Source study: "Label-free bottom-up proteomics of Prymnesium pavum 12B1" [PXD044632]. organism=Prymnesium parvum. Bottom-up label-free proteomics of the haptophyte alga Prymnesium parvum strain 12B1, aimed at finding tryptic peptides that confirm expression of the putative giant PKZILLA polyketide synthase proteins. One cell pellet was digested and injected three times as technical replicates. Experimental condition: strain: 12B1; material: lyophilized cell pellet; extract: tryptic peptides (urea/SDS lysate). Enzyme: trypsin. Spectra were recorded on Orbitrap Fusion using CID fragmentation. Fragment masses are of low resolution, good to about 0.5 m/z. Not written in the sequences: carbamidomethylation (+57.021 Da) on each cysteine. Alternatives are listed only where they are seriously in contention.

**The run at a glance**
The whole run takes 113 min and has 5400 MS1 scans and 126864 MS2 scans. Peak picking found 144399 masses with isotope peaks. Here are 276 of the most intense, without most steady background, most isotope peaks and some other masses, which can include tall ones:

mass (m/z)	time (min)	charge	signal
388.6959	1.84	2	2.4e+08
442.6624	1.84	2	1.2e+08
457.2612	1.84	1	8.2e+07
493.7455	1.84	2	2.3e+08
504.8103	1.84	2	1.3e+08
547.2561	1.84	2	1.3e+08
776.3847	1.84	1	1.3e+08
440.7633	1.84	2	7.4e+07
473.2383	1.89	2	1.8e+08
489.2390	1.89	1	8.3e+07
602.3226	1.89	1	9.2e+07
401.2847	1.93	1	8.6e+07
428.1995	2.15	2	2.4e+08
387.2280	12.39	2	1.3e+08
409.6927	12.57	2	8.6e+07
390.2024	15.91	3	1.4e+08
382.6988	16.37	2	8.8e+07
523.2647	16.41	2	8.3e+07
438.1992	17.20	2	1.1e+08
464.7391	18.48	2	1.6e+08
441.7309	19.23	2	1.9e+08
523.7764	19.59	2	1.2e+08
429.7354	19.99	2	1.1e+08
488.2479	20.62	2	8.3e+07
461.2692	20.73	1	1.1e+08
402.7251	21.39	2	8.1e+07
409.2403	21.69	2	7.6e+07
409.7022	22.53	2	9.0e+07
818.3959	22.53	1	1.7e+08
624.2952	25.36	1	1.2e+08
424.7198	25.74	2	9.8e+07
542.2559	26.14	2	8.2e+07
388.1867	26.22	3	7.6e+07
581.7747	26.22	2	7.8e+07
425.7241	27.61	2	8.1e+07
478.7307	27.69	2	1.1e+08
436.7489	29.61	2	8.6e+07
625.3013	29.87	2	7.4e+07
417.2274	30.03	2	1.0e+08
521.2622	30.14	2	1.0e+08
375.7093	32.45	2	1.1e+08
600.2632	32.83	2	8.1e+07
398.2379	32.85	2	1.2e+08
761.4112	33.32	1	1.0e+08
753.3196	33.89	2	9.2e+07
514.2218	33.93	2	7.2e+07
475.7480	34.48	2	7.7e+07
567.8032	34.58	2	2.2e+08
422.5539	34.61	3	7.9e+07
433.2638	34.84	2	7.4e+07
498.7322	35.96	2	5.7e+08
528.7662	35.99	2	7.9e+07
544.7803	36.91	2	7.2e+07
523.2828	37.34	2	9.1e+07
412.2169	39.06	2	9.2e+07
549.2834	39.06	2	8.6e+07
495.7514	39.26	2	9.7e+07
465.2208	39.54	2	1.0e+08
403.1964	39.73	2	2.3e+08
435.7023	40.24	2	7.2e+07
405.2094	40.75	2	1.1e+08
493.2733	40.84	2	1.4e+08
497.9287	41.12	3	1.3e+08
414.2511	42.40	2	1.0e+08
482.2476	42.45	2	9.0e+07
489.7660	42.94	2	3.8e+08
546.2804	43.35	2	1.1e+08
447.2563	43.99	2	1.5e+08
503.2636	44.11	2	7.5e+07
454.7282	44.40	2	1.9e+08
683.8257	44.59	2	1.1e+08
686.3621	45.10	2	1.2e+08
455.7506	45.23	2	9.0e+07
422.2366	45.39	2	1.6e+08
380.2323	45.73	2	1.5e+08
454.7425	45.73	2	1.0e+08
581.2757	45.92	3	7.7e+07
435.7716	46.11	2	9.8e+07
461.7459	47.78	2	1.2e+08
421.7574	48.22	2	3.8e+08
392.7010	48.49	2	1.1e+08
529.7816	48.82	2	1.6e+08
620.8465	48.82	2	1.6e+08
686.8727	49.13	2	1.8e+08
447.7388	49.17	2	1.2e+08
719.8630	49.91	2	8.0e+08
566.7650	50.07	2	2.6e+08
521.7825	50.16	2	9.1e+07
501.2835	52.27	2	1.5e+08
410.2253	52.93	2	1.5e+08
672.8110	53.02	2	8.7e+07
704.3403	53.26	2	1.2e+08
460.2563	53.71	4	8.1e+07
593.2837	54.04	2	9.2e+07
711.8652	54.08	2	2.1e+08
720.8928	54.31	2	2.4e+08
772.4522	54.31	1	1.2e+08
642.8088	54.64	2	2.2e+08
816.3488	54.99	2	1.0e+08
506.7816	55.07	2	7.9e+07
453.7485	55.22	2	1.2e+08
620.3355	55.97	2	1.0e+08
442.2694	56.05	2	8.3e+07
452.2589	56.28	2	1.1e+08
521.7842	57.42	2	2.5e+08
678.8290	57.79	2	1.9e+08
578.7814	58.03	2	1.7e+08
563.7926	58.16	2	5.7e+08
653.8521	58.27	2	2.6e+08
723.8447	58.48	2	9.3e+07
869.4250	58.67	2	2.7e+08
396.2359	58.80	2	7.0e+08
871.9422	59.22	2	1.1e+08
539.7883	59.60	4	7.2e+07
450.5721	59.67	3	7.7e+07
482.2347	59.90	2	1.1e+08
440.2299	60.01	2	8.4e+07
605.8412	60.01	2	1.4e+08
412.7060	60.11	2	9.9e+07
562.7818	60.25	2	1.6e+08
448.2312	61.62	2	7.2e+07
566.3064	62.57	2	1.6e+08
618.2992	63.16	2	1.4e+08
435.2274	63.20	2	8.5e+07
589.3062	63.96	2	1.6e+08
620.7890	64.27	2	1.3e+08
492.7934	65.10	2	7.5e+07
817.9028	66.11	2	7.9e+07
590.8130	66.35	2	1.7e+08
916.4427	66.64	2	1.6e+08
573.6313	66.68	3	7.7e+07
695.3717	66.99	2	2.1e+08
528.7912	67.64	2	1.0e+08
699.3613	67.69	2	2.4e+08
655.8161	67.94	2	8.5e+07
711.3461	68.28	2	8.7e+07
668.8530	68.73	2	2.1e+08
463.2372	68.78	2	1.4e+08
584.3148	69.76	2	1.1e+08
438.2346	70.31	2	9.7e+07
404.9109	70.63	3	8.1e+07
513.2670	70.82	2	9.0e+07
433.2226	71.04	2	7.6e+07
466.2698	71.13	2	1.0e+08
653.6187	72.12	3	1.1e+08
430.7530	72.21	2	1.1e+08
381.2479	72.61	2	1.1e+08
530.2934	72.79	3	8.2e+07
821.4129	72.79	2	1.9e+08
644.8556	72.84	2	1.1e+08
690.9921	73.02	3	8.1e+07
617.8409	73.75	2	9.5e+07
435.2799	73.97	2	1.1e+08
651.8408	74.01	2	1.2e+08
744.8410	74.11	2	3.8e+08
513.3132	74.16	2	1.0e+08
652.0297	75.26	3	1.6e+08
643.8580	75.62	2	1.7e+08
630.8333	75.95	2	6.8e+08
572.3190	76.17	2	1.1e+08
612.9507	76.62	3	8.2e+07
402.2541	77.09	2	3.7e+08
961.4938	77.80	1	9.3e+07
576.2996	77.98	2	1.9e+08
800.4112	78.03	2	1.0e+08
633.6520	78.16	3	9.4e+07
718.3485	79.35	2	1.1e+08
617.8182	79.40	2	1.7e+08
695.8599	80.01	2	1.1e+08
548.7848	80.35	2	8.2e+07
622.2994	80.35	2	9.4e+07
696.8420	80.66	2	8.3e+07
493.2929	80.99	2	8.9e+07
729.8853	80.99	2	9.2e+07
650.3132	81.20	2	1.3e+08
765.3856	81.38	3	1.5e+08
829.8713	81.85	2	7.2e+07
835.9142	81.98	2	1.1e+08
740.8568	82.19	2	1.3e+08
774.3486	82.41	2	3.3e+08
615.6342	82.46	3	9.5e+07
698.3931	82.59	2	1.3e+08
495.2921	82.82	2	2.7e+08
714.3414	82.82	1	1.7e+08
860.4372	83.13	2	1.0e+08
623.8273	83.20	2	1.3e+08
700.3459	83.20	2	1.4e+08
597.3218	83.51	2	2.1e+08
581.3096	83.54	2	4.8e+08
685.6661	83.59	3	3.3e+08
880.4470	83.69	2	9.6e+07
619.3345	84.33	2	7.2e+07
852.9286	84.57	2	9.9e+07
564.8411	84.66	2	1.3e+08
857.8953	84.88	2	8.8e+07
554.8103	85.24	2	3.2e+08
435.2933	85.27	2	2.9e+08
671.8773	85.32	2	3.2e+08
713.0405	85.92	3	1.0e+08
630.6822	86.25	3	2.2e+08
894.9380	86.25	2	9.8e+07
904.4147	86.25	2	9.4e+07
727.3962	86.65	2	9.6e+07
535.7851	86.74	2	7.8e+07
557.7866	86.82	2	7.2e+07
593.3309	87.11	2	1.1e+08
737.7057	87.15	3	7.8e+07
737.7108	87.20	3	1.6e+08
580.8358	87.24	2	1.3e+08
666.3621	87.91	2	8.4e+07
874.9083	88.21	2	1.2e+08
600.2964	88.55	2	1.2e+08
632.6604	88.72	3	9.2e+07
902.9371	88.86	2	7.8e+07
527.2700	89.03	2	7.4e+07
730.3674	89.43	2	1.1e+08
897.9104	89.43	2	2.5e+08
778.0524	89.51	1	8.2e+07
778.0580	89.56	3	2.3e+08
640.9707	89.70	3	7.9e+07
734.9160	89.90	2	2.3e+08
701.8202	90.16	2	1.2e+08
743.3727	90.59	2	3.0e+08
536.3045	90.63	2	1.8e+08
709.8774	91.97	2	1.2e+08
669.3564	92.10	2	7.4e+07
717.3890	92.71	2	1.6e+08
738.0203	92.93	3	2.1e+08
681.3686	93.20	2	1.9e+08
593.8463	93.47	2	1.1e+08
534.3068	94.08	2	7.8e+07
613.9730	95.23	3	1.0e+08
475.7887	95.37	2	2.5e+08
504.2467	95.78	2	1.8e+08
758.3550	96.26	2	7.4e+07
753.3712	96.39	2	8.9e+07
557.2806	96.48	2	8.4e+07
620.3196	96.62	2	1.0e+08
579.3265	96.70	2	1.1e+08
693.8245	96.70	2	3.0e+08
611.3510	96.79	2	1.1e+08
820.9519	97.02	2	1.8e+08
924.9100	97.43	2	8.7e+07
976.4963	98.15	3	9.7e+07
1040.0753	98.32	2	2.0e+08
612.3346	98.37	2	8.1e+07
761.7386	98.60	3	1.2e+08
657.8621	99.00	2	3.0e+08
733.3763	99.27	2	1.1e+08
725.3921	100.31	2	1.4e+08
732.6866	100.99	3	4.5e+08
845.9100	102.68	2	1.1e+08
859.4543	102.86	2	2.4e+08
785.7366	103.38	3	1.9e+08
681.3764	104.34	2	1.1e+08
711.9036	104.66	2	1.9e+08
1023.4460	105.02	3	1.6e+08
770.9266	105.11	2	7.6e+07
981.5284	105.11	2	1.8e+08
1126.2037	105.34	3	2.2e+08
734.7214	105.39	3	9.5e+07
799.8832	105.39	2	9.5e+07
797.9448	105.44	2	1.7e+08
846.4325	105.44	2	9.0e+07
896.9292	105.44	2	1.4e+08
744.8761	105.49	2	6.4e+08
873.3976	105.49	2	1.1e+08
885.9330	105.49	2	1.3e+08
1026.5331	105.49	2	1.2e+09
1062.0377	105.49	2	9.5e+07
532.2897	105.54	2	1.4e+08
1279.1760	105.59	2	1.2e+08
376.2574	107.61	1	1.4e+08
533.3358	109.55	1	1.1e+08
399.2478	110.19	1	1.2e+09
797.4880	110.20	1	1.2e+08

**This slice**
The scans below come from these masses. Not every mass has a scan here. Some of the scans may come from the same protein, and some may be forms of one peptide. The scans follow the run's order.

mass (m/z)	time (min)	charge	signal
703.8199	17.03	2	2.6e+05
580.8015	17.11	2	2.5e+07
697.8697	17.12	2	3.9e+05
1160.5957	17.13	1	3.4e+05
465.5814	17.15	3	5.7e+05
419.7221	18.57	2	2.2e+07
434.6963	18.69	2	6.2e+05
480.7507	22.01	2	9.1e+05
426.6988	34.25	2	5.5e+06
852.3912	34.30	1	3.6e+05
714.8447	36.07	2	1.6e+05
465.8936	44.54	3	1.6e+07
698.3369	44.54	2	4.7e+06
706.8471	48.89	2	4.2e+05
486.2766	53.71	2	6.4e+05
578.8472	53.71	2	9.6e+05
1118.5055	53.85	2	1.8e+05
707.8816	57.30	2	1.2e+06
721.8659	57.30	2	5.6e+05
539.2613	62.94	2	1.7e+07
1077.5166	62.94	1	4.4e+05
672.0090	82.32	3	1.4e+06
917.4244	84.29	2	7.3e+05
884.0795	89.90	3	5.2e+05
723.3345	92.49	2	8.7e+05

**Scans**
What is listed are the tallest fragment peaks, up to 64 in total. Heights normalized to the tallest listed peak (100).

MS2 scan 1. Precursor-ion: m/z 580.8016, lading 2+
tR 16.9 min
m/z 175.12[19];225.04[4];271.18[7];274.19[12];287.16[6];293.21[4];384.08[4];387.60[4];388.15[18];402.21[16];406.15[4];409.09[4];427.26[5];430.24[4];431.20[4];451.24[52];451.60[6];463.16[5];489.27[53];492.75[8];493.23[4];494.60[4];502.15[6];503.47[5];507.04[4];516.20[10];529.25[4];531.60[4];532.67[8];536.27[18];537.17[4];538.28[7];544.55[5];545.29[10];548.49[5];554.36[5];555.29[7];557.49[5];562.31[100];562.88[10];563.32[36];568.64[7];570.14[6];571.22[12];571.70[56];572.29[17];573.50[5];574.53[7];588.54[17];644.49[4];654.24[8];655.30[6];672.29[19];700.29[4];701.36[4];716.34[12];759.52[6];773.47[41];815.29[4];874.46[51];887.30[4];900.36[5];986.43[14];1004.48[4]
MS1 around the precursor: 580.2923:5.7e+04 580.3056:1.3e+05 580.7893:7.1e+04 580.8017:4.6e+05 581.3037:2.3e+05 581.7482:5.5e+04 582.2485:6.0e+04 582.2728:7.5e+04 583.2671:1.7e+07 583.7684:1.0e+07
Fragment matches:
175.12,y1
274.19,y2
402.21,y3
489.27,y4
716.34,y6
773.47,y7
874.46,y8
287.16,b3
388.15,b4
672.29,b7
986.43,b10
427.26,b5-H2O
555.29,b6-H2O
654.24,b7-H2O
545.29,a6
571.70,precursor-H2O 2+
Matches:
1) TGQTGQVSQVR (prob. 0.99)
Source protein: 40S ribosomal protein S28 (AB1Y20_021041, A0AB34JII0)

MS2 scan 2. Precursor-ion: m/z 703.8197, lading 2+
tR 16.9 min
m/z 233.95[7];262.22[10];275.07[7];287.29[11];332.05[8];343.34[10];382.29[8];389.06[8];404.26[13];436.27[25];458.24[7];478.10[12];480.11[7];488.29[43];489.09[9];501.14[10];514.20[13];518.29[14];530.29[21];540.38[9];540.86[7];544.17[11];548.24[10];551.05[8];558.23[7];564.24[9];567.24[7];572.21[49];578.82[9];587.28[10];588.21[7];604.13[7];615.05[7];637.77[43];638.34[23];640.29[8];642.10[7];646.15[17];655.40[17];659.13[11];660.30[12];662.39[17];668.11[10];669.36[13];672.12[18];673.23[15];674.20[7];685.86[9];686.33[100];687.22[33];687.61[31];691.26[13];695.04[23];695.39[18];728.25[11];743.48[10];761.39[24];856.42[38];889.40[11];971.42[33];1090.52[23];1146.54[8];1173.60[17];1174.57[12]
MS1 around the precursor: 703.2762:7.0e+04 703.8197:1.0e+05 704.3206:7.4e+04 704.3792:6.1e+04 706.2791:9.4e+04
Fragment matches:
436.27,y4
761.39,y7
889.40,y8
1090.52,y10
660.30,y13 2+
404.26,b5
518.29,b6
743.48,b8
856.42,b9
971.42,b10
1173.60,b12
587.28,b12 2+
637.77,b13 2+
332.05,y3-NH3
501.14,b6-NH3
695.04,precursor-H2O 2+
1174.57,b12 isotope
Matches:
1) SSAASNKPLDSDTN (prob. 0.99)
Source protein: WD40 repeat-like protein (AB1Y20_003136, A0AB34JDZ5)

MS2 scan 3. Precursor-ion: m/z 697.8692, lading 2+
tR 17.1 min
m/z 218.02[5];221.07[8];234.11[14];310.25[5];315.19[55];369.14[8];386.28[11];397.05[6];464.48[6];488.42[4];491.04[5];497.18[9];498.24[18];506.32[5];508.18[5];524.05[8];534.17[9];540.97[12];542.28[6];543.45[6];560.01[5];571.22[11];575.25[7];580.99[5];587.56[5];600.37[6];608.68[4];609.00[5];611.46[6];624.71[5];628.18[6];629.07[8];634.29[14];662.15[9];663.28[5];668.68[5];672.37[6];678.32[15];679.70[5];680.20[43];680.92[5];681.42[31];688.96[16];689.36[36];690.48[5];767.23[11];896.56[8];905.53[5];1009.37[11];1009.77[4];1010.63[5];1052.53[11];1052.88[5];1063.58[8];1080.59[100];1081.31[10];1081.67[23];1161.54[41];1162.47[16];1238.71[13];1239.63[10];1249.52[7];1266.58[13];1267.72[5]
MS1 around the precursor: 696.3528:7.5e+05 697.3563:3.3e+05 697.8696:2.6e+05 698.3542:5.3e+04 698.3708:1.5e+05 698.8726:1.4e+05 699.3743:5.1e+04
Fragment matches:
218.02,y2
315.19,y3
386.28,y4
571.22,y11 2+
1238.71,y12
1009.37,b9
1080.59,b10
540.97,b10 2+
369.14,y4-NH3
534.17,b5-NH3
1063.58,b10-NH3
1052.53,a10
689.36,precursor-H2O 2+
1239.63,y12 isotope
Matches:
1) RPPISSEQNAPAK (prob. 0.98)
Source protein: Uncharacterized protein (AB1Y20_018413, A0AB34JPW3)

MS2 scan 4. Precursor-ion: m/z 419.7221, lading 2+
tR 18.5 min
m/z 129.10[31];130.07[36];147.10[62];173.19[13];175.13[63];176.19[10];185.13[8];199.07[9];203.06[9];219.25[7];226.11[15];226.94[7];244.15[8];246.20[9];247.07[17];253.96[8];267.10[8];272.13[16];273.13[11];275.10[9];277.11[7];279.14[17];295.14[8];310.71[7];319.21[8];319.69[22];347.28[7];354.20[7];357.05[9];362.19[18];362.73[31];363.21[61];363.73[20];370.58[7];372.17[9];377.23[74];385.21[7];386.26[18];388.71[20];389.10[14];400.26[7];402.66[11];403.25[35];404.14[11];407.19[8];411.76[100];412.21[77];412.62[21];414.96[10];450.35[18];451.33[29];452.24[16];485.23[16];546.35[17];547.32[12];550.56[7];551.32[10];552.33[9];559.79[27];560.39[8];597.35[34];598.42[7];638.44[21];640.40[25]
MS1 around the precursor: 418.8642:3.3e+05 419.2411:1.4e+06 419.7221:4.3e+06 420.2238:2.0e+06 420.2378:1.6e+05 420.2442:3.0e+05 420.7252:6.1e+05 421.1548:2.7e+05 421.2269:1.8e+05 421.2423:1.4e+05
Fragment matches: no assignments
Matches: not identified

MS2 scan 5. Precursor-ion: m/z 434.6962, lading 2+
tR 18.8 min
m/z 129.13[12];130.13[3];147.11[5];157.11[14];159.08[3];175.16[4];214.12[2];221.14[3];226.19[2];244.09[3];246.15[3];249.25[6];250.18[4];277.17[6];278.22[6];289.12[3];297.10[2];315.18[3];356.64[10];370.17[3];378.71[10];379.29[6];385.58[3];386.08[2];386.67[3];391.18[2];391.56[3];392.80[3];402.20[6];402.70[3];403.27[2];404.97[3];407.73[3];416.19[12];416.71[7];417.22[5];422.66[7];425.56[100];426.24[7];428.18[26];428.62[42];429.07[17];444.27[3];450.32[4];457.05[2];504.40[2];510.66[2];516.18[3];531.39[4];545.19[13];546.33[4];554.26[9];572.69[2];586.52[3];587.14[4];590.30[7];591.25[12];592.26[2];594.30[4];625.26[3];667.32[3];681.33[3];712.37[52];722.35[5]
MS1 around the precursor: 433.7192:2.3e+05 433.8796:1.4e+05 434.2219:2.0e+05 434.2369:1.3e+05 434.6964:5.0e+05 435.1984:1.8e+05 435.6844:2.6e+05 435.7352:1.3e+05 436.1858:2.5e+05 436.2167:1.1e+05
Fragment matches:
147.11,y1
554.26,y4
625.26,y5
712.37,y6
356.64,y6 2+
157.11,b2
244.09,b3
315.18,b4
444.27,b5
591.25,b6
722.35,b7
226.19,b3-H2O
297.10,b4-H2O
416.19,a5
129.13,a2 or y1-H2O
425.56,precursor-H2O 2+
592.26,b6 isotope
Matches:
1) GVSAEM[+15.9949]MK (prob. 0.98)
Source protein: Triosephosphate isomerase (AB1Y20_005136, A0AB34J5P9)

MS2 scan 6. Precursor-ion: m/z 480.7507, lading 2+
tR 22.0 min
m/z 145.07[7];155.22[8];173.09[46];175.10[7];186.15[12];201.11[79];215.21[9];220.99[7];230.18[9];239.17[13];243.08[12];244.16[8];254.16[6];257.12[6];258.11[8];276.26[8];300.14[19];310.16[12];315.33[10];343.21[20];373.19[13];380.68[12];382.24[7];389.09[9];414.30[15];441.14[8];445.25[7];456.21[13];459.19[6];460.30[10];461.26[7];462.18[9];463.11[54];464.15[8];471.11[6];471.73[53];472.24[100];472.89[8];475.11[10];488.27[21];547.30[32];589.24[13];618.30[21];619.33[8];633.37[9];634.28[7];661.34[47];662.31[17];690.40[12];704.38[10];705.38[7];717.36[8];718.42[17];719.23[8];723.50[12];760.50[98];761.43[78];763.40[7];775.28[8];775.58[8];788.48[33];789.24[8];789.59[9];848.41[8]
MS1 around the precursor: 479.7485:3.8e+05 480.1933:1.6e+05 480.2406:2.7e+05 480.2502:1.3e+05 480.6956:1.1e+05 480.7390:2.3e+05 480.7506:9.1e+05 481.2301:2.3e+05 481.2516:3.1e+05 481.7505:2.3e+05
Fragment matches:
276.26,y2
460.30,y4
547.30,y5
661.34,y6
760.50,y7
380.68,y7 2+
445.25,y8 2+
201.11,b2
300.14,b3
414.30,b4
258.11,y2-H2O
173.09,a2
472.24,precursor-H2O 2+
662.31,y6 isotope
Matches:
1) AEVNSAIEK (prob. 0.99)
Source protein: AAA+ ATPase domain-containing protein (AB1Y20_007240, A0AB34IX31)

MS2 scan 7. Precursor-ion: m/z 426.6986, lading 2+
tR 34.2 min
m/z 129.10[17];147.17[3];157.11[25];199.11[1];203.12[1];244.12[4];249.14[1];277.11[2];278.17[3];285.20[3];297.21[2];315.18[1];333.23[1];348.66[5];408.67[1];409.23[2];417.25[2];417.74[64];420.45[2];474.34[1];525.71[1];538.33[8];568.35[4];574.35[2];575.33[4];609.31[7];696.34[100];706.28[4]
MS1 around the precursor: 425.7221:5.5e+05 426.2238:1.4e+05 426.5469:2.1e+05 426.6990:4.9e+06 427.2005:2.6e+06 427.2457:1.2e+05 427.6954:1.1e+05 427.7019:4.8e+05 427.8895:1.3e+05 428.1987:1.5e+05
Against scan 5, the neutral mass is about 16.00 Da lighter. Shared peaks include that scan's b2, b3, b4 and y1. Shifted by that mass: that scan's b6 to 575.33, b7 to 706.28, y4 to 538.33, y5 to 609.31, y6 to 696.34.
Fragment matches:
147.17,y1
278.17,y2
409.23,y3
538.33,y4
609.31,y5
696.34,y6
348.66,y6 2+
157.11,b2
244.12,b3
315.18,b4
575.33,b6
706.28,b7
297.21,b4-H2O
129.10,a2 or y1-H2O
417.74,precursor-H2O 2+
Matches:
1) GVSAEMMK (prob. 0.99)
Source protein: Triosephosphate isomerase (AB1Y20_005136, A0AB34J5P9)

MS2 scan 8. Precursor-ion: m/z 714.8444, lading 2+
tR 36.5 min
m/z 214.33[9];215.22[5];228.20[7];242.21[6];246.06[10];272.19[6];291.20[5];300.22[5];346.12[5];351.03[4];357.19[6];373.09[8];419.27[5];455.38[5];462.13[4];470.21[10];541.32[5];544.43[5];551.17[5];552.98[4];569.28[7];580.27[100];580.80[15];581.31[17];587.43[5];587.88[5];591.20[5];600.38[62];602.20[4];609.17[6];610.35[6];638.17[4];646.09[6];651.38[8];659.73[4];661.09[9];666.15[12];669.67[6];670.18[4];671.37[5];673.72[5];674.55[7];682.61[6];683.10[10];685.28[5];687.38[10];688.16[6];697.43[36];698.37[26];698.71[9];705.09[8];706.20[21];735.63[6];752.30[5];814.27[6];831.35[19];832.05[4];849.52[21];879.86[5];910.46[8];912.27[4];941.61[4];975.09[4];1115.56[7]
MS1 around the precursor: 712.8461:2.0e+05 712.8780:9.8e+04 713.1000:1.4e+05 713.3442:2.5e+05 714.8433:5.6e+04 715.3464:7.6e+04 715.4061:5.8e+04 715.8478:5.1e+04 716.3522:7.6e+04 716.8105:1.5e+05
Fragment matches:
272.19,y2
580.27,y5
651.38,y6
752.30,y7
910.46,y9
462.13,b5
849.52,b10
831.35,b10-H2O
706.20,precursor-H2O 2+
Matches:
1) SGGM[+15.9949]IGSATAPPNPR (prob. 0.99)
Source protein: Uncharacterized protein (AB1Y20_011361, A0AB34IPB8)

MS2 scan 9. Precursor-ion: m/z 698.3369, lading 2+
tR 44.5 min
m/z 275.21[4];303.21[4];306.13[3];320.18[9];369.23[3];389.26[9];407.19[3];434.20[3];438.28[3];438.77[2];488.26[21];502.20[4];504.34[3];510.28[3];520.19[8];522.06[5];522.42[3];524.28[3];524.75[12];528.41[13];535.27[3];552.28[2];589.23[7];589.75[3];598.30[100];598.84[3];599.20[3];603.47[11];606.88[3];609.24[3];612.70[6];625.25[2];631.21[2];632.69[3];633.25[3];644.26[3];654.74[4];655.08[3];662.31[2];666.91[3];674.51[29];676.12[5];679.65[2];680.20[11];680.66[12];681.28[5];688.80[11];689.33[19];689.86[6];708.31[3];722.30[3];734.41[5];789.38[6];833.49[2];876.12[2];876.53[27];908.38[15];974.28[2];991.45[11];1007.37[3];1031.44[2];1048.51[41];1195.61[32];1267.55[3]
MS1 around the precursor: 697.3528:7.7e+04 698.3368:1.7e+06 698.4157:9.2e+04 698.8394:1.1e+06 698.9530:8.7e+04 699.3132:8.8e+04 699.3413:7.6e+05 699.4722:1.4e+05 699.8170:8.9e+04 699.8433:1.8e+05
Fragment matches:
275.21,y2
389.26,y3
488.26,y4
603.47,y5
674.51,y6
789.38,y7
876.53,y8
438.77,y8 2+
991.45,y9
1048.51,y10
524.75,y10 2+
1195.61,y11
598.30,y11 2+
520.19,b5
722.30,b7
908.38,b9
1007.37,b10
1031.44,y10-NH3
502.20,b5-H2O
589.23,b6-H2O
320.18,a3
689.33,precursor-H2O 2+
Matches:
1) SIFGDSDADVNKK (prob. 0.99)
Source protein: Triosephosphate isomerase (AB1Y20_005136, A0AB34J5P9)

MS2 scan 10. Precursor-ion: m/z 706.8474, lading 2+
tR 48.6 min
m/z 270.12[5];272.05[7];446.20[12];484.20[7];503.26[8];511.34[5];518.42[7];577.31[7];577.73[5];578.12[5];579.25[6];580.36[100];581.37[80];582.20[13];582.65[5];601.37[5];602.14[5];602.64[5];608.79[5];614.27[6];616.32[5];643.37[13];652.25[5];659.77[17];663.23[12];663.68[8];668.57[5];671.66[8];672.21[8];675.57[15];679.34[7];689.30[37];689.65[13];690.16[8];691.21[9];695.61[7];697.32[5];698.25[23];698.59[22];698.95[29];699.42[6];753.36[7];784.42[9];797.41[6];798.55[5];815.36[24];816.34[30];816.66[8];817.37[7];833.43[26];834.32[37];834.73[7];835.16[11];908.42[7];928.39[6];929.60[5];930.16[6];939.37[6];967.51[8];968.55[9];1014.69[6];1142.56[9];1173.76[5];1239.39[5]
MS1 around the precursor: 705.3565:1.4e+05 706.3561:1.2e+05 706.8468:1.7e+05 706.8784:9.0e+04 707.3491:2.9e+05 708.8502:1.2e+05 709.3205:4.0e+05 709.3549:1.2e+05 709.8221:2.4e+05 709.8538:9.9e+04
Against scan 8, this peptide measures about 15.99 Da lighter. The peaks in common include scan 8's y2 and y5. Shifted by that mass: that scan's b5 to 446.20, b10 to 833.43.
Fragment matches:
272.05,y2
580.36,y5
967.51,y10
663.23,y14 2+
446.20,b5
503.26,b6
833.43,b10
643.37,b8-H2O
815.36,b10-H2O
Matches:
1) SGGMIGSATAPPNPR (prob. 0.90)
Source protein: Uncharacterized protein (AB1Y20_011361, A0AB34IPB8)

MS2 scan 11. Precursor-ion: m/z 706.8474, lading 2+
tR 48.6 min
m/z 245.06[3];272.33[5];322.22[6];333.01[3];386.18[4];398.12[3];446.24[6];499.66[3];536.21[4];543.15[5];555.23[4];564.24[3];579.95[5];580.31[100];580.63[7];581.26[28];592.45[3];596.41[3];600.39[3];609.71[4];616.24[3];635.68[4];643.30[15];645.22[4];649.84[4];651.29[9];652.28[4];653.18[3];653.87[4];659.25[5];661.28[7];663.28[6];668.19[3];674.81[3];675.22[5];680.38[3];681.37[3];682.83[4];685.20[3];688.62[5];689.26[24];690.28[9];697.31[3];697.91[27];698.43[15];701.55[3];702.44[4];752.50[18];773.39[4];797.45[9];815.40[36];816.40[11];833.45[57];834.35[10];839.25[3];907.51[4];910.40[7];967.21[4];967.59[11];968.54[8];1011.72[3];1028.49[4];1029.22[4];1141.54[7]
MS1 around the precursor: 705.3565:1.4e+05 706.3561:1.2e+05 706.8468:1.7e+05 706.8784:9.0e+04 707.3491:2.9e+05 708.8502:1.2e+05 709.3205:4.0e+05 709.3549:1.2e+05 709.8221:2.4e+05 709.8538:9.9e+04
Same precursor as scan 10 and at about the same time. Recurring here: that scan's b5, b10, y2, y5 and y10.
Fragment matches:
272.33,y2
386.18,y3
580.31,y5
651.29,y6
752.50,y7
910.40,y9
967.59,y10
333.01,b4
446.24,b5
661.28,b8
833.45,b10
1141.54,b13
643.30,b8-H2O
815.40,b10-H2O
697.91,precursor-H2O 2+
652.28,y6 isotope
816.40,b10-H2O isotope
834.35,b10 isotope
968.54,y10 isotope
Matches:
1) SGGMIGSATAPPNPR (prob. 0.99)
Source protein: Uncharacterized protein (AB1Y20_011361, A0AB34IPB8)

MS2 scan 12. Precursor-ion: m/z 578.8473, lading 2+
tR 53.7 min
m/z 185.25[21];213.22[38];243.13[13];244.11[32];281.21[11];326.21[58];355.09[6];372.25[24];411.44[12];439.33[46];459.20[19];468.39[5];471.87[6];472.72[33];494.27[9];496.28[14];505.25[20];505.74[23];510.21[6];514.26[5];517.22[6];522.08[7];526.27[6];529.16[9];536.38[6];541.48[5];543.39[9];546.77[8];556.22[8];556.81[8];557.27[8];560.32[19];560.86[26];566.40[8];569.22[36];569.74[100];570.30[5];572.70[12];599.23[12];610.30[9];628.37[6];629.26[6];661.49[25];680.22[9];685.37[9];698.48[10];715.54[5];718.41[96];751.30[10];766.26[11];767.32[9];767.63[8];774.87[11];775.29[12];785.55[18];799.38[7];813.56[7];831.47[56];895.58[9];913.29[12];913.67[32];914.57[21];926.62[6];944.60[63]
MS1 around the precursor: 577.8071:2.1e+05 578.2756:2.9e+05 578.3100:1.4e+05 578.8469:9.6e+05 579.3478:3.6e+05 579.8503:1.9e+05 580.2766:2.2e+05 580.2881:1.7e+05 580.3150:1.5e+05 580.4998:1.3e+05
Fragment matches:
244.11,y2
372.25,y3
459.20,y4
560.32,y5
661.49,y6
718.41,y7
831.47,y8
944.60,y9
472.72,y9 2+
213.22,b2
326.21,b3
439.33,b4
496.28,b5
698.48,b7
785.55,b8
913.67,b9
355.09,y3-NH3
543.39,y5-NH3
813.56,y8-H2O
926.62,y9-H2O
895.58,b9-H2O
185.25,a2
411.44,a4
468.39,a5
569.74,precursor-H2O 2+
914.57,b9 isotope
Matches:
1) VIIIGTTSQPK (prob. 0.99)
Source protein: AAA+ ATPase domain-containing protein (AB1Y20_007240, A0AB34IX31)

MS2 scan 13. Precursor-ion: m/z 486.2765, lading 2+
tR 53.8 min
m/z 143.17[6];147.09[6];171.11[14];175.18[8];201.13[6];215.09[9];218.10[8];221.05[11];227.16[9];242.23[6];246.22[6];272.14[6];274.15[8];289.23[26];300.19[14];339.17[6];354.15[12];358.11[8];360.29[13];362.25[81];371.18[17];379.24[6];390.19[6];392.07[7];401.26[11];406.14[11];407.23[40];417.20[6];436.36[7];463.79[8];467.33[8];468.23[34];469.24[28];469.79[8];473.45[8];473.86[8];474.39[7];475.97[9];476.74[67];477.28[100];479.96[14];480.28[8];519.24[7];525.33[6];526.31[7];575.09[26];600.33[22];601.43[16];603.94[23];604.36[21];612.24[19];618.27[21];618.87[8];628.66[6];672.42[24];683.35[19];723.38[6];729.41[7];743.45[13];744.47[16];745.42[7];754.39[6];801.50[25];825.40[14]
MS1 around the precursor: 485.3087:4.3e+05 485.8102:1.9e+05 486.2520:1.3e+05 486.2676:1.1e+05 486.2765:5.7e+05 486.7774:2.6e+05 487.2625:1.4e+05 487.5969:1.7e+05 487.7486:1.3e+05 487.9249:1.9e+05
Fragment matches:
147.09,y1
218.10,y2
289.23,y3
360.29,y4
473.45,y5
601.43,y6
672.42,y7
801.50,y8
401.26,y8 2+
171.11,b2
300.19,b3
371.18,b4
612.24,b6
683.35,b7
754.39,b8
825.40,b9
201.13,y2-NH3
143.17,a2
477.28,precursor-H2O 2+
Matches:
1) GLEAQLAAAK (prob. 0.99)
Source protein: Uncharacterized protein (AB1Y20_015530, A0AB34K129)

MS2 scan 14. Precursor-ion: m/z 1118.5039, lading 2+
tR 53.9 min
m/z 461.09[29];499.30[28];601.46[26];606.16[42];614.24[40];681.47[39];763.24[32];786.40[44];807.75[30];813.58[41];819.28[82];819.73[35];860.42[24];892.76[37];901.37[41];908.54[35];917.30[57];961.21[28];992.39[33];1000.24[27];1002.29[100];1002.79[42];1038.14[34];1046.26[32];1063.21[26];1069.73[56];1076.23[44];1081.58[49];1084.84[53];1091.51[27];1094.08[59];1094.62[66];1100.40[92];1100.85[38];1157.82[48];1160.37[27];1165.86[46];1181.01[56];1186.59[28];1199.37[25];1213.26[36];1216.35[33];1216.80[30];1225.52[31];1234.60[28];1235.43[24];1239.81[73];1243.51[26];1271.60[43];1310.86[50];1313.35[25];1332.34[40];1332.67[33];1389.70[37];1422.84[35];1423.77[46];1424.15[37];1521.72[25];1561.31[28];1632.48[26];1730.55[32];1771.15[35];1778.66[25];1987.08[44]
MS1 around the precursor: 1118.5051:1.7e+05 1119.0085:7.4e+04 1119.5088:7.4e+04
Fragment matches:
606.16,y6
908.54,y9
1234.60,y13
1521.72,y16
1778.66,y19
786.40,b9
901.37,b10
1002.29,b11
1186.59,b13
1235.43,y13 isotope
Matches:
1) IASSVAEGADTPSAASSQGGEMGR (prob. 0.90)
Source protein: Uncharacterized protein (AB1Y20_015530, A0AB34K129)

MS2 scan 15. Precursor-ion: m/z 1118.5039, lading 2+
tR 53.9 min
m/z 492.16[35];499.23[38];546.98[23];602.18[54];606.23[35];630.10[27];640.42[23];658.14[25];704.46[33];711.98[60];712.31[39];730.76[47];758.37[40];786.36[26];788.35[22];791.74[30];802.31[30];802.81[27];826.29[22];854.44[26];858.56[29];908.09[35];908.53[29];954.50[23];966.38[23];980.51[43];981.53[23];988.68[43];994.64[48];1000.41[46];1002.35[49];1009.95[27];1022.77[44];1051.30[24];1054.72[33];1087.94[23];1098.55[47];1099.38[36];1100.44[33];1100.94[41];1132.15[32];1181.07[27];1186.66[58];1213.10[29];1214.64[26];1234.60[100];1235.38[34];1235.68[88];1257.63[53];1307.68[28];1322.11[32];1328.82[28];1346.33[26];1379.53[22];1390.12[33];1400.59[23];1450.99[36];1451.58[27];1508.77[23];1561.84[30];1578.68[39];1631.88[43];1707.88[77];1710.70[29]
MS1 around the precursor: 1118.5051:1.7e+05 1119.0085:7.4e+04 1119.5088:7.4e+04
Same precursor as scan 14 and at about the same time. Recurring here: scan 14's b9, b11, b13, y6, y9 and y13.
Fragment matches:
492.16,y4
606.23,y6
908.53,y9
1234.60,y13
1578.68,y17
1707.88,y18
854.44,y18 2+
658.14,b7
786.36,b9
1002.35,b11
1186.66,b13
1257.63,b14
1328.82,b15
640.42,b7-H2O
Matches:
1) IASSVAEGADTPSAASSQGGEMGR (prob. 0.90)
Source protein: Uncharacterized protein (AB1Y20_015530, A0AB34K129)

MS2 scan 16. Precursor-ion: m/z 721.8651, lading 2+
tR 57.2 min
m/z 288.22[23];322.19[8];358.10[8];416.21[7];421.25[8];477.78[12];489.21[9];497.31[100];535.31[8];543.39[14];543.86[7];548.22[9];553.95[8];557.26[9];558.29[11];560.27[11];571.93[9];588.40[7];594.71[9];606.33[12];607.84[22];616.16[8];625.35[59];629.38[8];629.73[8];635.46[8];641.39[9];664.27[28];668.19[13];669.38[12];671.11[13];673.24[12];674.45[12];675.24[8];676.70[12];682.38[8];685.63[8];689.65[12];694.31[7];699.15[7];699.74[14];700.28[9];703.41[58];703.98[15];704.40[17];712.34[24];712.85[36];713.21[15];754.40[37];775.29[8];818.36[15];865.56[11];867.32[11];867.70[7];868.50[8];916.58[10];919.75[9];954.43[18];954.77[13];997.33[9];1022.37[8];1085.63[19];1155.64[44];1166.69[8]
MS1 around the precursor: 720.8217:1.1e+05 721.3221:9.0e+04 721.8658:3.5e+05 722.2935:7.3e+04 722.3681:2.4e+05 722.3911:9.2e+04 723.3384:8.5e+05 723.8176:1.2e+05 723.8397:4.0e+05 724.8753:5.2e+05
Fragment matches:
497.31,y4
625.35,y5
754.40,y6
867.70,y7
954.43,y8
477.78,y8 2+
1085.63,y9
543.39,y9 2+
607.84,y10 2+
358.10,b3
489.21,b4
818.36,b7
558.29,b5-H2O
548.22,a5
712.85,precursor-H2O 2+
Matches:
1) DIEMSLEKPQPR (prob. 0.99)
Source protein: Uncharacterized protein (AB1Y20_003209, A0AB34JDS3)

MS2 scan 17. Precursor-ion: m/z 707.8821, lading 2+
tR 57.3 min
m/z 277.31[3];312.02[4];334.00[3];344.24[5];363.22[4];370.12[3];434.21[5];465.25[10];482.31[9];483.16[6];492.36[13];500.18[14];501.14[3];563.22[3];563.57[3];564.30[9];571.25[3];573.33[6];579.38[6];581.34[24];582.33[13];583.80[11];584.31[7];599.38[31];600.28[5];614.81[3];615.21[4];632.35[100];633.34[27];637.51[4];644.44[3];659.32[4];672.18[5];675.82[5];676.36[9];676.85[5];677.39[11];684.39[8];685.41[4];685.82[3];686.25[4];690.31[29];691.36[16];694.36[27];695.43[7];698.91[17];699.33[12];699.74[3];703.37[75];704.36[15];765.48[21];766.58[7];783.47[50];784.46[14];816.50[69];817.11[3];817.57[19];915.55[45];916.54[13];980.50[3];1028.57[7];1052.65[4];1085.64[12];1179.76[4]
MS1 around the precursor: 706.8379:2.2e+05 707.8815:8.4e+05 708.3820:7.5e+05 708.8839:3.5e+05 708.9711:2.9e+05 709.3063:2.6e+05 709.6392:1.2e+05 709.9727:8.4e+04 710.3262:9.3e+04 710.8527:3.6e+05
Fragment matches:
363.22,y3
434.21,y4
632.35,y6
703.37,y7
816.50,y8
915.55,y9
1028.57,y10
1085.64,y11
500.18,b6
599.38,b7
783.47,b9
1052.65,b12
370.12,b5-NH3
482.31,b6-H2O
581.34,b7-H2O
694.36,b8-H2O
765.48,b9-H2O
684.39,a8
698.91,precursor-H2O 2+
501.14,b6 isotope
600.28,b7 isotope
633.34,y6 isotope
704.36,y7 isotope
766.58,b9-H2O isotope
784.46,b9 isotope
916.54,y9 isotope
Matches:
1) GGSQGLVLAPTASTR (prob. 0.99)
Source protein: Uncharacterized protein (AB1Y20_003209, A0AB34JDS3)

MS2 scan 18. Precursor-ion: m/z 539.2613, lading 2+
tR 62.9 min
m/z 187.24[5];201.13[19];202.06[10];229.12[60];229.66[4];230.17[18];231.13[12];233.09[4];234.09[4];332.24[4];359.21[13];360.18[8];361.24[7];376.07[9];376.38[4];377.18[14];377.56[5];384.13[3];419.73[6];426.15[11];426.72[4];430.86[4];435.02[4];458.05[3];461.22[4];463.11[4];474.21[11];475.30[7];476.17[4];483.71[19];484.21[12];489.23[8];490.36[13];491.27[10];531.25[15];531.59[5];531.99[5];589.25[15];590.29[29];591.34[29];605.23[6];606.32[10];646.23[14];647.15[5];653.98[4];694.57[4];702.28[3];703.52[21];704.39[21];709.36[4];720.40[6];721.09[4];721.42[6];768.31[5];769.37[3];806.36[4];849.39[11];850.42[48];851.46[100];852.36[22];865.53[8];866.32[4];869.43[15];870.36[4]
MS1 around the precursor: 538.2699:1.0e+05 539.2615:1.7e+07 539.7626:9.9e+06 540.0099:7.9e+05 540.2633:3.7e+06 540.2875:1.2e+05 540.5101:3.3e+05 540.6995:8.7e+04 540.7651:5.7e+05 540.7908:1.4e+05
Fragment matches:
359.21,y3
474.21,y4
589.25,y5
849.39,y7
229.12,b2
376.07,b3
489.23,b4
201.13,a2
461.22,a4
Matches:
1) VEFLDDPSR (prob. 0.90)
Source protein: 40S ribosomal protein S28 (AB1Y20_021041, A0AB34JII0)

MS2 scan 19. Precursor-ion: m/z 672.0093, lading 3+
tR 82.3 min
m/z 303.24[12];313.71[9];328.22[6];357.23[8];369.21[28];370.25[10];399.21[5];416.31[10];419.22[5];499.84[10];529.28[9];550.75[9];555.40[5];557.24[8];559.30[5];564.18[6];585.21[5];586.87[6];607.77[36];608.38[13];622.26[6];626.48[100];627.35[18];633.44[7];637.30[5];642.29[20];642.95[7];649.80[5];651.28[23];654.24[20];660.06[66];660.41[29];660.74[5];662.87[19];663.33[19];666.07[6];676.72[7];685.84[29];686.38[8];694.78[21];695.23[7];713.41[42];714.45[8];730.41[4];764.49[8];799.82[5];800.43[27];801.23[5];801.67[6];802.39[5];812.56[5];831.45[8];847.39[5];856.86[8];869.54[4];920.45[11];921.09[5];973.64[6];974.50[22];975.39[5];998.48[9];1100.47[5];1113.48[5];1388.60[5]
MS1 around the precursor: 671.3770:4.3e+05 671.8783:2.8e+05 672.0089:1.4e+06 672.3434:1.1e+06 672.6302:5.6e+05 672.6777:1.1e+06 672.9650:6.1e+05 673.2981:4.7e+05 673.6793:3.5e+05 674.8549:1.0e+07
Fragment matches:
303.24,y2
416.31,y3
529.28,y4
626.48,y5
313.71,y5 2+
713.41,y6
357.23,y6 2+
800.43,y7
328.22,b6 2+
869.54,b8
998.48,b9
1113.48,b10
557.24,b10 2+
607.77,b11 2+
651.28,b12 2+
1388.60,b13
694.78,b13 2+
799.82,b15 2+
856.86,b16 2+
920.45,b17 2+
399.21,y3-NH3
637.30,b6-H2O
642.29,b12-H2O 2+
685.84,b13-H2O 2+
847.39,b16-H2O 2+
499.84,b9 2+ or y9-H2O 2+
714.45,y6 isotope
801.23,y7 isotope
Matches:
1) SVFHPSTLEDTSSPLLQR (prob. 0.99)
Source protein: Uncharacterized protein (AB1Y20_018413, A0AB34JPW3)

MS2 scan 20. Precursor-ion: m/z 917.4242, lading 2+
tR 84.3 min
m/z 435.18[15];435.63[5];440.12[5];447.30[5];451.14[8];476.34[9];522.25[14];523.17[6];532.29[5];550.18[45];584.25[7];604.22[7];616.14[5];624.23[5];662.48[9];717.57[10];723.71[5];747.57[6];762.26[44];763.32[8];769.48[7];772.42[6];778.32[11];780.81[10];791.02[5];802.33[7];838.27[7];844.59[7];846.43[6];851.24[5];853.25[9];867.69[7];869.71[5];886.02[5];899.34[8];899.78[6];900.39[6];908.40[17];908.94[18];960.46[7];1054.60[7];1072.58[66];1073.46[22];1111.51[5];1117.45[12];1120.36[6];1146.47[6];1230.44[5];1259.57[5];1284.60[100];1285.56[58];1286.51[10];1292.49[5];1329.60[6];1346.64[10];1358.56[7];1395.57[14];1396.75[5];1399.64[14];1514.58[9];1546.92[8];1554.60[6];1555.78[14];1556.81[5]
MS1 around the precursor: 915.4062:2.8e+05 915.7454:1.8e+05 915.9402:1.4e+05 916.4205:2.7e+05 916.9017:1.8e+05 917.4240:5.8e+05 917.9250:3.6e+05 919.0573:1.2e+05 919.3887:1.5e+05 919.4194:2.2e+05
Fragment matches:
476.34,y4
604.22,y5
717.57,y6
846.43,y7
1072.58,y9
1284.60,y11
1399.64,y12
1514.58,y13
435.18,b4
550.18,b5
762.26,b7
1117.45,b10
1230.44,b11
1358.56,b12
1054.60,y9-H2O
532.29,b5-H2O
1554.60,b14-H2O
1555.78,b14-NH3
522.25,a5
960.46,a9
908.40,precursor-H2O 2+
763.32,b7 isotope
1073.46,y9 isotope
1285.56,y11 isotope
1556.81,b14-NH3 isotope
Matches:
1) YGVDDPDPEELQTLSR (prob. 0.99)
Source protein: AAA+ ATPase domain-containing protein (AB1Y20_007240, A0AB34IX31)

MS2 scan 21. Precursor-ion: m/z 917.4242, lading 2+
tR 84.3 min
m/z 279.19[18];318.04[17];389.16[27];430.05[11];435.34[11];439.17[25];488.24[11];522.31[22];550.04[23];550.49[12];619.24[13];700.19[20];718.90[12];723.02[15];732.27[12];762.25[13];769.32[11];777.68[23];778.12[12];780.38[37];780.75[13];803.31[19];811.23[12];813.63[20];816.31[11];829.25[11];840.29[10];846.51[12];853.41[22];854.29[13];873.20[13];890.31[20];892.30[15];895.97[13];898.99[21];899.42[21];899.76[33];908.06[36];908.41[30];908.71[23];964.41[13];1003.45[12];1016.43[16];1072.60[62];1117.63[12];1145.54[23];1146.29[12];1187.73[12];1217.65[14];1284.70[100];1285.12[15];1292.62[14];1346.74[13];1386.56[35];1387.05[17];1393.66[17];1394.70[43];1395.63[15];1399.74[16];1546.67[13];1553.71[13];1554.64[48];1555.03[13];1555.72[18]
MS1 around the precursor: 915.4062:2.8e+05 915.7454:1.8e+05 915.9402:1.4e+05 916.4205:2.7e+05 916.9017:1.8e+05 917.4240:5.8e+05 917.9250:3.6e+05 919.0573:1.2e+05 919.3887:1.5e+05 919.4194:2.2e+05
The same precursor as scan 20 and at about the same time. The peaks in common include scan 20's b4, b5, b7, b10, y7, y9, y11 and y12.
Fragment matches:
846.51,y7
488.24,y8 2+
1072.60,y9
1187.73,y10
1284.70,y11
1399.74,y12
435.34,b4
550.04,b5
762.25,b7
1117.63,b10
1554.64,b14-H2O
522.31,a5
619.24,a6
908.06,precursor-H2O 2+
Matches:
1) YGVDDPDPEELQTLSR (prob. 0.90)
Source protein: AAA+ ATPase domain-containing protein (AB1Y20_007240, A0AB34IX31)

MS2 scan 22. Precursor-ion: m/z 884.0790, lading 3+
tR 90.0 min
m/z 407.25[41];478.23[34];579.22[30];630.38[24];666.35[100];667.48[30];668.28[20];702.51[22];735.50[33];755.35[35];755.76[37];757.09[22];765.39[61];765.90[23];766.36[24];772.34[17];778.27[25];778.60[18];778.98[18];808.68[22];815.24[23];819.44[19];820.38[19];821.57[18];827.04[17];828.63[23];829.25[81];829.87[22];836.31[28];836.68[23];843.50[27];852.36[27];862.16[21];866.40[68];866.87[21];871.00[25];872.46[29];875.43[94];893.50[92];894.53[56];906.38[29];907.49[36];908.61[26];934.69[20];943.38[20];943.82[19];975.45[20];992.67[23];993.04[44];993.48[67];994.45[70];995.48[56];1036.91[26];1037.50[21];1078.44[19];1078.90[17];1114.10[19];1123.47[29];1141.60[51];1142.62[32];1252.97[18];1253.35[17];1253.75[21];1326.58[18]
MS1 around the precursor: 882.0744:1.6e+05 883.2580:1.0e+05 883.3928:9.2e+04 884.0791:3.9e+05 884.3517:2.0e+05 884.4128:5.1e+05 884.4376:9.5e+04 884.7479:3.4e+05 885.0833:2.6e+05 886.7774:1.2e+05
Fragment matches:
407.25,y3
478.23,y4
579.22,y5
666.35,y6
765.39,y7
836.31,y8
893.50,y9
994.45,y10
1141.60,y11
1326.58,y14
755.76,b15 2+
829.25,b16 2+
943.38,b19 2+
993.04,b20 2+
1036.91,b21 2+
819.44,y8-NH3
667.48,y6 isotope
894.53,y9 isotope
995.48,y10 isotope
1142.62,y11 isotope
Matches:
1) VALGGQDCHWEAGGAFTGAVSTAM[+15.9949]LK (prob. 0.90)
Source protein: Triosephosphate isomerase (AB1Y20_005136, A0AB34J5P9)

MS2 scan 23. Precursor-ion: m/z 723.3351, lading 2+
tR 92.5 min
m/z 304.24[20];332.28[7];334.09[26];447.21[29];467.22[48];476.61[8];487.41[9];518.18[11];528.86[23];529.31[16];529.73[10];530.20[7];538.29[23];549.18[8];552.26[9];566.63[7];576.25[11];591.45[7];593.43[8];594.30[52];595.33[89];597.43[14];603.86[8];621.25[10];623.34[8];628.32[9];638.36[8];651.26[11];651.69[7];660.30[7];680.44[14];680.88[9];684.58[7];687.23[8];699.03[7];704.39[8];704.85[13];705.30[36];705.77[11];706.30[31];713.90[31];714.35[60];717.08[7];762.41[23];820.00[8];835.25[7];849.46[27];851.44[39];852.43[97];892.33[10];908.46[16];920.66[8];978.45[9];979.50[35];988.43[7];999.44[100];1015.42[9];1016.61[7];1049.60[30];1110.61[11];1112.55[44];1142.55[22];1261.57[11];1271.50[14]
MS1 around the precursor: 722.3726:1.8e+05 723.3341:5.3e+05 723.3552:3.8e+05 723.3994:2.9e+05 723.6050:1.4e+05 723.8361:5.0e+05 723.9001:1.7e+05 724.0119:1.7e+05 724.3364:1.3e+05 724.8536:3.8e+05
Fragment matches:
304.24,y2
467.22,y3
538.29,y4
595.33,y5
852.43,y7
999.44,y8
1112.55,y9
621.25,y10 2+
334.09,b3
447.21,b4
594.30,b5
851.44,b7
908.46,b8
979.50,b9
1142.55,b10
1271.50,b11
576.25,b5-H2O
704.39,b6-H2O
714.35,precursor-H2O 2+
Matches:
1) GFELFQEGAYER (prob. 0.99)
Source protein: Uncharacterized protein (AB1Y20_011361, A0AB34IPB8)

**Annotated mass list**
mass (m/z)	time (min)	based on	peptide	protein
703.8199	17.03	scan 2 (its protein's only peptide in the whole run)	SSAASNKPLDSDTN	WD40 repeat-like protein (A0AB34JDZ5) (rests on one peptide)
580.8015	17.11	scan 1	TGQTGQVSQVR	40S ribosomal protein S28 (A0AB34JII0)
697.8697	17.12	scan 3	RPPISSEQNAPAK	Uncharacterized protein (A0AB34JPW3)
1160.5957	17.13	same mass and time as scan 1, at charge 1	TGQTGQVSQVR	40S ribosomal protein S28 (A0AB34JII0)
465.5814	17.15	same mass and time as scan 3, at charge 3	RPPISSEQNAPAK	Uncharacterized protein (A0AB34JPW3)
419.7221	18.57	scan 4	not assigned	-
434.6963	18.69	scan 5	GVSAEM[+15.9949]MK	Triosephosphate isomerase (A0AB34J5P9)
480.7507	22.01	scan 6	AEVNSAIEK	AAA+ ATPase domain-containing protein (A0AB34IX31)
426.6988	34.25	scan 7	GVSAEMMK	Triosephosphate isomerase (A0AB34J5P9)
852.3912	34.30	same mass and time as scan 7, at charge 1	GVSAEMMK	Triosephosphate isomerase (A0AB34J5P9)
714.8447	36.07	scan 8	SGGM[+15.9949]IGSATAPPNPR	Uncharacterized protein (A0AB34IPB8)
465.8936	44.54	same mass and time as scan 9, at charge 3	SIFGDSDADVNKK	Triosephosphate isomerase (A0AB34J5P9)
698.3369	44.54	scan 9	SIFGDSDADVNKK	Triosephosphate isomerase (A0AB34J5P9)
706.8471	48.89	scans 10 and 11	SGGMIGSATAPPNPR	Uncharacterized protein (A0AB34IPB8)
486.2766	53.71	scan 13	GLEAQLAAAK	Uncharacterized protein (A0AB34K129)
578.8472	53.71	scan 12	VIIIGTTSQPK	AAA+ ATPase domain-containing protein (A0AB34IX31)
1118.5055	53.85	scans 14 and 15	IASSVAEGADTPSAASSQGGEMGR	Uncharacterized protein (A0AB34K129)
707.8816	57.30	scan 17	GGSQGLVLAPTASTR	Uncharacterized protein (A0AB34JDS3)
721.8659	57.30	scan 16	DIEMSLEKPQPR	Uncharacterized protein (A0AB34JDS3)
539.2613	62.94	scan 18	VEFLDDPSR	40S ribosomal protein S28 (A0AB34JII0)
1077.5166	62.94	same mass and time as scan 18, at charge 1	VEFLDDPSR	40S ribosomal protein S28 (A0AB34JII0)
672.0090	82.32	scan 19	SVFHPSTLEDTSSPLLQR	Uncharacterized protein (A0AB34JPW3)
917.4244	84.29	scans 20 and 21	YGVDDPDPEELQTLSR	AAA+ ATPase domain-containing protein (A0AB34IX31)
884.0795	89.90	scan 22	VALGGQDCHWEAGGAFTGAVSTAM[+15.9949]LK	Triosephosphate isomerase (A0AB34J5P9)
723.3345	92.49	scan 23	GFELFQEGAYER	Uncharacterized protein (A0AB34IPB8)

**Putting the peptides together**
- Scans 1 and 18: 2 peptides of 40S ribosomal protein S28 (AB1Y20_021041, A0AB34JII0). These scans cover residues 136-155 of its 184 residues.
- Scans 3 and 19: 2 peptides of Uncharacterized protein (AB1Y20_018413, A0AB34JPW3). These scans cover residues 42-59 and 349-361 of its 461 residues.
- Scans 5, 7, 9 and 22: 3 peptides of Triosephosphate isomerase (AB1Y20_005136, A0AB34J5P9). These scans cover residues 90-115, 131-143 and 184-191 of its 283 residues.
- Scans 6, 12, 20 and 21: 3 peptides of AAA+ ATPase domain-containing protein (AB1Y20_007240, A0AB34IX31). These scans cover residues 441-449, 709-719 and 759-774 of its 867 residues.
- Scans 8, 10, 11 and 23: 2 peptides of Uncharacterized protein (AB1Y20_011361, A0AB34IPB8). These scans cover residues 82-93 and 116-130 of its 233 residues.
- Scans 13, 14 and 15: 2 peptides of Uncharacterized protein (AB1Y20_015530, A0AB34K129). These scans cover residues 274-283 and 516-539 of its 579 residues.
- Scans 16 and 17: 2 peptides of Uncharacterized protein (AB1Y20_003209, A0AB34JDS3). These scans cover residues 5-16 and 425-439 of its 849 residues.